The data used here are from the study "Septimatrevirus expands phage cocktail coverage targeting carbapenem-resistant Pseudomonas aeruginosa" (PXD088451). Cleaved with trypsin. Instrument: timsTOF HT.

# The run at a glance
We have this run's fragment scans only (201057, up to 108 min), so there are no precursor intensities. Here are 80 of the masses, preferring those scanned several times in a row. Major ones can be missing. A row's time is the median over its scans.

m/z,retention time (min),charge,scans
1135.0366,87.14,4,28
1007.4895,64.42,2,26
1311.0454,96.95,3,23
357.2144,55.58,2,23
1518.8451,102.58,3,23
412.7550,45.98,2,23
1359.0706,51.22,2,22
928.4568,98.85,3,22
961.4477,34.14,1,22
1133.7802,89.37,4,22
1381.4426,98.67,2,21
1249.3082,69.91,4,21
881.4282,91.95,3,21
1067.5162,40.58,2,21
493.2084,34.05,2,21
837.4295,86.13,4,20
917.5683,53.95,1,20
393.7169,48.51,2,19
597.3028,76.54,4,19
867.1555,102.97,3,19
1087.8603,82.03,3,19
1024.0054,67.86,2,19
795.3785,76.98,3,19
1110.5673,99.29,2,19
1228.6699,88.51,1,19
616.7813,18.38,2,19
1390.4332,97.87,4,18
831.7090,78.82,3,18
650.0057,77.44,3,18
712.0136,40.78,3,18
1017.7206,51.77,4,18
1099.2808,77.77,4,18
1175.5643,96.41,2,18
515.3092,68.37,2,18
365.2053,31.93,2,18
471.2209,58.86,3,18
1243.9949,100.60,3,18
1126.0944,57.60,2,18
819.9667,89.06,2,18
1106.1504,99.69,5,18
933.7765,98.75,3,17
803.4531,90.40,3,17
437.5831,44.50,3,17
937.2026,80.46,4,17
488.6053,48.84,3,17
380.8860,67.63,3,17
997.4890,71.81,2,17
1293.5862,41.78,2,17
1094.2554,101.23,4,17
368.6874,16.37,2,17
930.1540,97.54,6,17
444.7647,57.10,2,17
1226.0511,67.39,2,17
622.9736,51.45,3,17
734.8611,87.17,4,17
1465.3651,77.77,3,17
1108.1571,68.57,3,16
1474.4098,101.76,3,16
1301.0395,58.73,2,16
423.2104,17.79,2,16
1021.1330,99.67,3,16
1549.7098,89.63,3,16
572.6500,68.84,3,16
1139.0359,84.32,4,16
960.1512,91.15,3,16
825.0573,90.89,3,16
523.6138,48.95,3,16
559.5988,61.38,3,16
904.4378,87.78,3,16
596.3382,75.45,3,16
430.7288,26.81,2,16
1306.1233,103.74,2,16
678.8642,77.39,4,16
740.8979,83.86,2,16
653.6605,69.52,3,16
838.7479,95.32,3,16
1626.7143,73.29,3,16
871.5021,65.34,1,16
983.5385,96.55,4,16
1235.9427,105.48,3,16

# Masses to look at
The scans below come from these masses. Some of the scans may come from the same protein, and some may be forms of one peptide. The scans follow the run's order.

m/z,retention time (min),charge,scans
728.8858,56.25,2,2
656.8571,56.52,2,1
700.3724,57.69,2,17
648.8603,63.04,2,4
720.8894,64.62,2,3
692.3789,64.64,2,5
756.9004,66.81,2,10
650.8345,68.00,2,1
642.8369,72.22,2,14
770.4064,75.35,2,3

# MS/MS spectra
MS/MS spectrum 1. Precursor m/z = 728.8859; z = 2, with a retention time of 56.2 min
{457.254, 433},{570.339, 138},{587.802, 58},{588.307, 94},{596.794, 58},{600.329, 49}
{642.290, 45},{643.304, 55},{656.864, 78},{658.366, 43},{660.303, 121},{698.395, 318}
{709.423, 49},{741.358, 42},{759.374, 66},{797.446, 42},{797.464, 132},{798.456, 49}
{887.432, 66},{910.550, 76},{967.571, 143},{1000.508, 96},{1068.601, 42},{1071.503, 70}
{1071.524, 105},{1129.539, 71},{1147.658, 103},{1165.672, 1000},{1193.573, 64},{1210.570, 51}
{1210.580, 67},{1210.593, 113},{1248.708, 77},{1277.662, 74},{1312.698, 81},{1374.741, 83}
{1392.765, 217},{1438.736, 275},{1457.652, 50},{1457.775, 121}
Labelled peaks:
mz,ion
1165.67,y11
457.25,y4
698.40,y6
967.57,y9
570.34,y5
797.46,y7
660.30,b7
1147.66,y11-H2O
1000.51,b10
1312.70,y12
656.86,y12++
1248.71,y12-CH4SO
910.55,y8
759.37,b8
887.43,b9
642.29,b7-H2O
741.36,b8-H2O
Match: GSM(+15.99)PTGLVQIPNAR
How sure: 0.99
From: Virion protein (A0A6M4B7P5, Pseudomonas phage Epa15)

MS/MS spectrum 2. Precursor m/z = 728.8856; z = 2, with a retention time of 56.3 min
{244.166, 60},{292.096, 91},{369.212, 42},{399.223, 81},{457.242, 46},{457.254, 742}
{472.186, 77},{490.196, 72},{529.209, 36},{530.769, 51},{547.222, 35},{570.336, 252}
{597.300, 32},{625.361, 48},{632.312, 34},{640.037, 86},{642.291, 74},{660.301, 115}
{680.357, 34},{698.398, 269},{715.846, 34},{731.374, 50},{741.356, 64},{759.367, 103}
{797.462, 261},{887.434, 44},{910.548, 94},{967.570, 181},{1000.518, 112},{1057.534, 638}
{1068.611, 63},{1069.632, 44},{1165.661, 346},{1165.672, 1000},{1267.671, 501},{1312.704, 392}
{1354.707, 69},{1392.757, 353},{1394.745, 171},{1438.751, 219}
The same precursor as scan 1 and at about the same time. The peaks in common include scan 1's y4, y5, y6, y7, y8, y9, y11 and y12.
Labelled peaks:
mz,ion
1165.67,y11
457.25,y4
1312.70,y12
698.40,y6
797.46,y7
570.34,y5
967.57,y9
660.30,b7
1000.52,b10
759.37,b8
910.55,y8
292.10,b3
472.19,b5-H2O
642.29,b7-H2O
490.20,b5
741.36,b8-H2O
1068.61,y10
731.37,a8
887.43,b9
369.21,internal PTGL
529.21,b6-H2O
547.22,b6
632.31,a7
Match: GSM(+15.99)PTGLVQIPNAR
How sure: 0.99
From: Virion protein (A0A6M4B7P5, Pseudomonas phage Epa15)

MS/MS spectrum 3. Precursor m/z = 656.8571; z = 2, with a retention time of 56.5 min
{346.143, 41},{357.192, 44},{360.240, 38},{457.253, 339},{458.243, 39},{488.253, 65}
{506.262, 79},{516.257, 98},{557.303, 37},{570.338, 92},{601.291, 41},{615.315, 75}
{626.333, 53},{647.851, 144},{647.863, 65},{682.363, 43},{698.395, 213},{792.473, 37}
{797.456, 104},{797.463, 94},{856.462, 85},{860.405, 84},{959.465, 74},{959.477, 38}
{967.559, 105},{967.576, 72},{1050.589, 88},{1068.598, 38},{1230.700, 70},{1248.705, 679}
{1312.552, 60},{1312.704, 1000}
Compared with scan 2, the neutral mass is about 144.06 Da lighter. Recurring here: scan 2's y4, y5, y6, y7 and y9. Shifted by that mass: scan 2's b5 to 346.14 (b3 here), b8 to 615.32 (b6 here), b10 to 856.46 (b8 here).
Labelled peaks:
mz,ion
1312.70,p
457.25,y4
698.40,y6
647.85,p-H2O++
797.46,y7
570.34,y5
856.46,b8
615.32,b6
967.58,y9
346.14,b3
Match: M(+15.99)PTGLVQIPNAR
How sure: 0.98
From: Virion protein (A0A6M4B7P5, Pseudomonas phage Epa15)

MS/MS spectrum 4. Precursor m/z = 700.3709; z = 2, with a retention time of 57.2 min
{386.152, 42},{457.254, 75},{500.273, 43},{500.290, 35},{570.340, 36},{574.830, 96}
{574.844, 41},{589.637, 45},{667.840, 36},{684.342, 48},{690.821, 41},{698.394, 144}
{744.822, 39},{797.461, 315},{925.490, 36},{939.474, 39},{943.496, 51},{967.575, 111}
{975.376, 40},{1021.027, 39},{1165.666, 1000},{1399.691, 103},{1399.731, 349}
Relative to scan 2, the neutral mass is about 57.03 Da lighter. Recurring here: scan 2's y4, y5, y6, y7, y9 and y11. Moved by the same mass: scan 2's b10 to 943.50 (b9 here).
Labelled peaks:
mz,ion
1165.67,y11
797.46,y7
698.39,y6
967.58,y9
574.83,y11-NH3++
457.25,y4
943.50,b9
684.34,b7-H2O
570.34,y5
925.49,b9-H2O
Match: SM(+15.99)PTGLVQIPNAR
How sure: 0.99
From: Virion protein (A0A6M4B7P5, Pseudomonas phage Epa15)

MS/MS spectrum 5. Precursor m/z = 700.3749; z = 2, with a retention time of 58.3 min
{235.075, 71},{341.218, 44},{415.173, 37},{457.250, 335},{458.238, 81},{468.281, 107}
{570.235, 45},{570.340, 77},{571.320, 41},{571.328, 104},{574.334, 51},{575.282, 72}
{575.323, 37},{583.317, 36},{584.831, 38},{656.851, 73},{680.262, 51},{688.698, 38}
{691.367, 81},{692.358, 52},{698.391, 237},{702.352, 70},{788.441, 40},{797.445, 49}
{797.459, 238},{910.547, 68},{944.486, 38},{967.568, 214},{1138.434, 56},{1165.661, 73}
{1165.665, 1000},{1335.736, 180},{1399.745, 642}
The same precursor as scan 4. Recurring here: scan 4's y4, y5, y6, y7, y9 and y11.
Labelled peaks:
mz,ion
1165.67,y11
457.25,y4
797.46,y7
698.39,y6
967.57,y9
468.28,internal PTGLV
691.37,p-H2O++
570.34,y5
656.85,y12++
235.08,b2
702.35,b7
910.55,y8
574.33,y11-H2O++
341.22,internal LVQ
415.17,b4-H2O
Match: SM(+15.99)PTGLVQIPNAR
How sure: 0.99
From: Virion protein (A0A6M4B7P5, Pseudomonas phage Epa15)

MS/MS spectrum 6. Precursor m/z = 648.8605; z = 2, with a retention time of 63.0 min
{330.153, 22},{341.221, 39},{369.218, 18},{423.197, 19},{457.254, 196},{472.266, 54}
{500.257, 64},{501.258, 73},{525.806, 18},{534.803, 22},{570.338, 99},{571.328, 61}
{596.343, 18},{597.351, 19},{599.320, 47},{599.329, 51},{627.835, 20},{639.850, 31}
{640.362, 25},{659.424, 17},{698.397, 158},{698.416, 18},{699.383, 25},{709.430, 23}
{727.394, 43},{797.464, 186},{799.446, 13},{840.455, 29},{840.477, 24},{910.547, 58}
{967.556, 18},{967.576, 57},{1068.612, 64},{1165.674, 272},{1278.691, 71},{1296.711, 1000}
Compared with scan 3, this peptide measures about 15.99 Da lighter. Recurring here: that scan's y4, y5, y6, y7 and y9. Moved by the same mass: scan 3's b3 to 330.15, b6 to 599.32, b8 to 840.46.
Labelled peaks:
mz,ion
1296.71,p
1165.67,y11
457.25,y4
797.46,y7
698.40,y6
570.34,y5
1068.61,y10
500.26,b5
571.33,a6
910.55,y8
967.58,y9
599.32,b6
727.39,b7
341.22,internal LVQ
639.85,p-H2O++
840.46,b8
534.80,y10++
330.15,b3
525.81,y10-H2O++
596.34,internal PTGLVQ
Match: MPTGLVQIPNAR
How sure: 0.99
From: Virion protein (A0A6M4B7P5, Pseudomonas phage Epa15)

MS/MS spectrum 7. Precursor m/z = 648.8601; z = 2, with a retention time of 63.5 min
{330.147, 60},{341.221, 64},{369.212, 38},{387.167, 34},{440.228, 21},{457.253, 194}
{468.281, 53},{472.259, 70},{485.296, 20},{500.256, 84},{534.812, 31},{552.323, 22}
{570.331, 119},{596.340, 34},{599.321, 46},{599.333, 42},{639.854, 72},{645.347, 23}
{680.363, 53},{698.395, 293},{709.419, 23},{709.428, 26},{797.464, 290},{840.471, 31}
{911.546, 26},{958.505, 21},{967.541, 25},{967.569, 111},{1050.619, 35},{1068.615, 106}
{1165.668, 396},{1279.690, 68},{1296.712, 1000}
The same precursor as scan 6. Shared peaks include scan 6's y4, y5, y6, y7, y9, y10, y10++ and y11.
Labelled peaks:
mz,ion
1296.71,p
1165.67,y11
698.40,y6
797.46,y7
457.25,y4
570.33,y5
967.57,y9
1068.62,y10
500.26,b5
639.85,p-H2O++
472.26,a5
341.22,internal LVQ
330.15,b3
468.28,internal PTGLV
599.32,b6
369.21,internal PTGL
1050.62,y10-H2O
596.34,internal PTGLVQ
387.17,b4
534.81,y10++
840.47,b8
440.23,y4-NH3
Match: MPTGLVQIPNAR
How sure: 0.99
From: Virion protein (A0A6M4B7P5, Pseudomonas phage Epa15)

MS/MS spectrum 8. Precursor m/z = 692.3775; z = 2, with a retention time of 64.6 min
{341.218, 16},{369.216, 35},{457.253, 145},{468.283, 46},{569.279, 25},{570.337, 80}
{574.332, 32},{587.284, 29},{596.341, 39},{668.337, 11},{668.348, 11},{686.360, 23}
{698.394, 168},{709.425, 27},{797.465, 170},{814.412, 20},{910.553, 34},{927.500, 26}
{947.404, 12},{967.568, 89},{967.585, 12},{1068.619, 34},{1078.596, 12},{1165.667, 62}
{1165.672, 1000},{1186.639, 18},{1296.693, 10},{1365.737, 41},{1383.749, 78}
Compared with scan 4, the neutral mass is about 15.99 Da lighter. The peaks in common include that scan's y4, y5, y6, y7, y9 and y11. Shifted by that mass: that scan's b9 to 927.50.
Labelled peaks:
mz,ion
797.47,y7
698.39,y6
457.25,y4
967.57,y9
570.34,y5
1383.75,p
1165.67,y11
468.28,internal PTGLV
596.34,internal PTGLVQ
369.22,internal PTGL
910.55,y8
1068.62,y10
574.33,y11-H2O++
587.28,b6
927.50,b9
569.28,b6-H2O
686.36,b7
814.41,b8
341.22,internal LVQ
668.35,b7-H2O
Match: SMPTGLVQIPNAR
How sure: 0.99
From: Virion protein (A0A6M4B7P5, Pseudomonas phage Epa15)

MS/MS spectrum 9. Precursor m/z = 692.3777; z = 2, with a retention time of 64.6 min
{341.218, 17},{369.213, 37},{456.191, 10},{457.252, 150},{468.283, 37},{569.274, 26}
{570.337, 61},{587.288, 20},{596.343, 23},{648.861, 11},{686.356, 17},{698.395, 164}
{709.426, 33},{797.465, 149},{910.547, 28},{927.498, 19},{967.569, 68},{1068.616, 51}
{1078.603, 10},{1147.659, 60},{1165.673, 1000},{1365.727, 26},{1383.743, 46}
The same precursor as scan 8 and at about the same time. Shared peaks include scan 8's y4, y5, y6, y7, y8, y9, y10 and y11.
Labelled peaks:
mz,ion
1165.67,y11
698.40,y6
457.25,y4
797.47,y7
967.57,y9
570.34,y5
1147.66,y11-H2O
1068.62,y10
1383.74,p
468.28,internal PTGLV
369.21,internal PTGL
910.55,y8
569.27,b6-H2O
596.34,internal PTGLVQ
587.29,b6
927.50,b9
686.36,b7
341.22,internal LVQ
648.86,y12++
456.19,b5-H2O
Match: SMPTGLVQIPNAR
How sure: 0.99
From: Virion protein (A0A6M4B7P5, Pseudomonas phage Epa15)

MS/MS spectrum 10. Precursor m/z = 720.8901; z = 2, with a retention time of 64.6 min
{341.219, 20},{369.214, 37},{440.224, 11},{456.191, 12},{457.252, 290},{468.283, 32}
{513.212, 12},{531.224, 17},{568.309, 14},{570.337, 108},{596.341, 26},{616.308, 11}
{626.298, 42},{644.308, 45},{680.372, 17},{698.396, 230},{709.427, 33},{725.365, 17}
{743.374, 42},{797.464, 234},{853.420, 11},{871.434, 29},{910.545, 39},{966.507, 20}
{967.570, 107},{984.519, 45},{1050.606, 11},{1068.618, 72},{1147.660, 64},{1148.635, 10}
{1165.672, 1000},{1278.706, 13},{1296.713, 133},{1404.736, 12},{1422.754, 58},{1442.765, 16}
Compared with scan 2, the neutral mass is about 15.99 Da lighter. Shared peaks include that scan's y4, y5, y6, y7, y8, y9, y10 and y11. Shifted by that mass: scan 2's b6 to 531.22, b7 to 644.31, b8 to 743.37, b9 to 871.43, b10 to 984.52.
Labelled peaks:
mz,ion
1165.67,y11
457.25,y4
797.46,y7
698.40,y6
1296.71,y12
570.34,y5
967.57,y9
1068.62,y10
1147.66,y11-H2O
644.31,b7
984.52,b10
743.37,b8
626.30,b7-H2O
910.55,y8
369.21,internal PTGL
468.28,internal PTGLV
871.43,b9
596.34,internal PTGLVQ
341.22,internal LVQ
966.51,b10-H2O
725.37,b8-H2O
531.22,b6
1278.71,y12-H2O
513.21,b6-H2O
456.19,b5-H2O
440.22,y4-NH3
1050.61,y10-H2O
853.42,b9-H2O
1148.64,y11-NH3
Match: GSMPTGLVQIPNAR
How sure: 0.99
From: Virion protein (A0A6M4B7P5, Pseudomonas phage Epa15)

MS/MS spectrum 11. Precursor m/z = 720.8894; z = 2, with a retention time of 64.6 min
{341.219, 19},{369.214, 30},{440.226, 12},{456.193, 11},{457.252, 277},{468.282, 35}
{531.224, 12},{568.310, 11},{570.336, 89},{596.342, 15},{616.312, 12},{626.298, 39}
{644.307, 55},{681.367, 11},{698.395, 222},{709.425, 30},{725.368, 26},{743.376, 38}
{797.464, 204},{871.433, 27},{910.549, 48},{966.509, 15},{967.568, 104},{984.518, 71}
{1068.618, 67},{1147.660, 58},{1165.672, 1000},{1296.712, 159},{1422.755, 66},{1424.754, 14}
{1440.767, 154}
Same precursor as scan 10 and at about the same time. Shared peaks include scan 10's y5, y6, y7, y8, y9, y10, y11 and y12.
Labelled peaks:
mz,ion
1165.67,y11
457.25,y4
698.40,y6
797.46,y7
1296.71,y12
1440.77,p
967.57,y9
570.34,y5
984.52,b10
1068.62,y10
1147.66,y11-H2O
644.31,b7
910.55,y8
626.30,b7-H2O
743.38,b8
468.28,internal PTGLV
369.21,internal PTGL
871.43,b9
725.37,b8-H2O
341.22,internal LVQ
596.34,internal PTGLVQ
966.51,b10-H2O
616.31,a7
440.23,y4-NH3
531.22,b6
681.37,y6-NH3
456.19,b5-H2O
Match: GSMPTGLVQIPNAR
How sure: 0.99
From: Virion protein (A0A6M4B7P5, Pseudomonas phage Epa15)

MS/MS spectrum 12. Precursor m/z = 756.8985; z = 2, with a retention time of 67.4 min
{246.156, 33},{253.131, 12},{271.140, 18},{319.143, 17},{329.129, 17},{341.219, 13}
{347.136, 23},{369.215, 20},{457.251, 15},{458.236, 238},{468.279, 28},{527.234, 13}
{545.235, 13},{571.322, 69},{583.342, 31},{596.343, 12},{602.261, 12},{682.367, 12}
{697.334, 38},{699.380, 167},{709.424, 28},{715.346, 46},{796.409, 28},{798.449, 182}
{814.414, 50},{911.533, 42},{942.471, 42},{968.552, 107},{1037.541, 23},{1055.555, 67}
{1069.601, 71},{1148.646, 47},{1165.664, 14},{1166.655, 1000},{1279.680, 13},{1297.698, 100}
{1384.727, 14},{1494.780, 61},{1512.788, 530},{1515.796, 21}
Labelled peaks:
mz,ion
1166.66,y11
1512.79,p
458.24,y4
798.45,y7
699.38,y6
968.55,y9
1297.70,y12
1069.60,y10
571.32,y5
1055.56,b11
814.41,b9
1148.65,y11-H2O
715.35,b8
911.53,y8
942.47,b10
697.33,b8-H2O
246.16,y2
468.28,internal PTGLV
796.41,b9-H2O
1037.54,b11-H2O
347.14,b4
369.22,internal PTGL
329.13,b4-H2O
319.14,a4
1384.73,y13
341.22,internal LVQ
527.23,b6-H2O
545.24,b6
1279.68,y12-H2O
596.34,internal PTGLVQ
602.26,b7
Match: AGSMPTGLVQIPN(+0.98)AR
How sure: 0.98
From: Virion protein (A0A6M4B7P5, Pseudomonas phage Epa15)

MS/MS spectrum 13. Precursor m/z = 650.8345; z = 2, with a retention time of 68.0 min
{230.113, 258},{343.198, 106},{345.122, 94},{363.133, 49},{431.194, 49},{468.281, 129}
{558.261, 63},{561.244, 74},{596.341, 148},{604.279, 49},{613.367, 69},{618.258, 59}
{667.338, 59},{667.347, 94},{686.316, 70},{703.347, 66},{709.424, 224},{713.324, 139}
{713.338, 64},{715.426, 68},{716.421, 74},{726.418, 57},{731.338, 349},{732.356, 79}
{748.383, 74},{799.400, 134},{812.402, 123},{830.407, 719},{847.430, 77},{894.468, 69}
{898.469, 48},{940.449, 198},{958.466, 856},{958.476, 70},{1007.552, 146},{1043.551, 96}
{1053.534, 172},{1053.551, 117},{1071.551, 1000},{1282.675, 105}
Labelled peaks:
mz,ion
1071.55,b11
958.47,b10
830.41,b9
731.34,b8
230.11,y2
940.45,b10-H2O
1053.53,b11-H2O
596.34,internal PTGLVQ
1007.55,b11-CH4SO
713.32,b8-H2O
468.28,internal PTGLV
812.40,b9-H2O
343.20,y3
1043.55,a11
345.12,b4-H2O
894.47,b10-CH4SO
703.35,a8
618.26,b7
667.34,b8-CH4SO
363.13,b4
Match: AGSM(+15.99)PTGLVQIPN
How sure: 0.99
From: Virion protein (A0A6M4B7P5, Pseudomonas phage Epa15)

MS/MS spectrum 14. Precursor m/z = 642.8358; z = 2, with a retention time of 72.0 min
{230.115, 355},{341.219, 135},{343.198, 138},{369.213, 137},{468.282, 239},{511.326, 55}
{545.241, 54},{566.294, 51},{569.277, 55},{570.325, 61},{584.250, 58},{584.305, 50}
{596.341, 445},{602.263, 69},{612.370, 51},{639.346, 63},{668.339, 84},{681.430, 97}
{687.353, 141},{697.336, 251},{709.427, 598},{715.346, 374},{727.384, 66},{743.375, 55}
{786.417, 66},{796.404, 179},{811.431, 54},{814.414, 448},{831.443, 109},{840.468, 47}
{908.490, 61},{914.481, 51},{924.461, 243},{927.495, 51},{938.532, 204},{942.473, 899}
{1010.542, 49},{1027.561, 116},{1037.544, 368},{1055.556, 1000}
Against scan 13, this peptide measures about 16.00 Da lighter. The peaks in common include that scan's y2 and y3. Shifted by that mass: that scan's b7 to 602.26, b8 to 715.35, b9 to 814.41, b10 to 942.47, b11 to 1055.56.
Labelled peaks:
mz,ion
1055.56,b11
942.47,b10
814.41,b9
596.34,internal PTGLVQ
715.35,b8
1037.54,b11-H2O
230.12,y2
697.34,b8-H2O
924.46,b10-H2O
468.28,internal PTGLV
938.53,y9
796.40,b9-H2O
687.35,a8
343.20,y3
369.21,internal PTGL
341.22,internal LVQ
1027.56,a11
602.26,b7
786.42,a9
570.33,y5
584.25,b7-H2O
545.24,b6
914.48,a10
Match: AGSMPTGLVQIPN
How sure: 0.99
From: Virion protein (A0A6M4B7P5, Pseudomonas phage Epa15)

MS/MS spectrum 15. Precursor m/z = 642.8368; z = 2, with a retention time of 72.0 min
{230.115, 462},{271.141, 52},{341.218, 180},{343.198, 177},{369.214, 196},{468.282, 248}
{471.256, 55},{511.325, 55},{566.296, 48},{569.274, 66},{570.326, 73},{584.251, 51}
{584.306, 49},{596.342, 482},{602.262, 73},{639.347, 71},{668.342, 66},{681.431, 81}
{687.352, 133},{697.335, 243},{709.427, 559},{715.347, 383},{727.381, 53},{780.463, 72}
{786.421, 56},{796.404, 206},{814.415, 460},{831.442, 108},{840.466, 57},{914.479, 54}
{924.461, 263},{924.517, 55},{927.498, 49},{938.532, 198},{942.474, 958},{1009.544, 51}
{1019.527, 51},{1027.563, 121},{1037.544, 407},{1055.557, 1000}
The same precursor as scan 14 and at about the same time. Shared peaks include that scan's b8, b9, b10, b11, y2, y3, y5 and y9.
Labelled peaks:
mz,ion
1055.56,b11
942.47,b10
596.34,internal PTGLVQ
230.12,y2
814.42,b9
1037.54,b11-H2O
715.35,b8
924.46,b10-H2O
468.28,internal PTGLV
697.34,b8-H2O
796.40,b9-H2O
938.53,y9
369.21,internal PTGL
341.22,internal LVQ
343.20,y3
687.35,a8
1027.56,a11
602.26,b7
570.33,y5
786.42,a9
471.26,y4
914.48,a10
584.25,b7-H2O
Match: AGSMPTGLVQIPN
How sure: 0.99
From: Virion protein (A0A6M4B7P5, Pseudomonas phage Epa15)

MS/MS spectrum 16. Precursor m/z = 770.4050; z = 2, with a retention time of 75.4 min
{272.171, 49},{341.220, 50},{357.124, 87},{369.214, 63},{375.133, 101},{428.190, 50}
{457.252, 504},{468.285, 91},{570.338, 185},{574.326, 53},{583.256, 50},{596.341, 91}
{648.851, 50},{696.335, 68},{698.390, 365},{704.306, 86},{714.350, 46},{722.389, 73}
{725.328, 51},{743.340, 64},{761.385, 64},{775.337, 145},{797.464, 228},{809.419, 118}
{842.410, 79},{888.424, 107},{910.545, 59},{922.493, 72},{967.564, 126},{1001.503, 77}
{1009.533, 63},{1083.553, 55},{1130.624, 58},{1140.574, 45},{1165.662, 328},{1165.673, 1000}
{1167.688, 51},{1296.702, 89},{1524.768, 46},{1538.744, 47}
Labelled peaks:
mz,ion
1165.67,y11
457.25,y4
698.39,y6
797.46,y7
570.34,y5
967.56,y9
375.13,b4
596.34,internal PTGLVQ
468.29,internal PTGLV
1296.70,y12
357.12,b4-H2O
842.41,b9
761.39,p-H2O++
743.34,b8
369.21,internal PTGL
910.55,y8
1083.55,b11
574.33,y11-H2O++
725.33,b8-H2O
341.22,internal LVQ
648.85,y12++
Match: AGS(+27.99)MPTGLVQIPNAR
How sure: 0.45
Other possibilities: (+27.99)-AGSMPTGLVQIPNAR, probability 0.35; something unlisted, probability 0.20
These differ only in where the modification sits.
From: Virion protein (A0A6M4B7P5, Pseudomonas phage Epa15), if the peptide is right

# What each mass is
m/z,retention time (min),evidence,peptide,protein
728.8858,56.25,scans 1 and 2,GSM(+15.99)PTGLVQIPNAR,Virion protein (A0A6M4B7P5)
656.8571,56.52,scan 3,M(+15.99)PTGLVQIPNAR,Virion protein (A0A6M4B7P5)
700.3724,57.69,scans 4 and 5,SM(+15.99)PTGLVQIPNAR,Virion protein (A0A6M4B7P5)
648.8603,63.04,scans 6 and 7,MPTGLVQIPNAR,Virion protein (A0A6M4B7P5)
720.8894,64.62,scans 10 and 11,GSMPTGLVQIPNAR,Virion protein (A0A6M4B7P5)
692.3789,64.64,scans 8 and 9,SMPTGLVQIPNAR,Virion protein (A0A6M4B7P5)
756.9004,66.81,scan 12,AGSMPTGLVQIPN(+0.98)AR,Virion protein (A0A6M4B7P5)
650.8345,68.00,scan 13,AGSM(+15.99)PTGLVQIPN,Virion protein (A0A6M4B7P5)
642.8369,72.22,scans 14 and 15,AGSMPTGLVQIPN,Virion protein (A0A6M4B7P5)
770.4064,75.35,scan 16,AGS(+27.99)MPTGLVQIPNAR (only a guess),"Virion protein (A0A6M4B7P5), if the peptide is right"

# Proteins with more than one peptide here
- Scans 1, 2, 3, 4, 5, 6, 7, 8, 9, 10, 11, 12, 13, 14 and 15: 5 peptides of Virion protein (A0A6M4B7P5, Pseudomonas phage Epa15). These scans cover residues 171-185 of its 211 residues. Scan 16 may belong here too.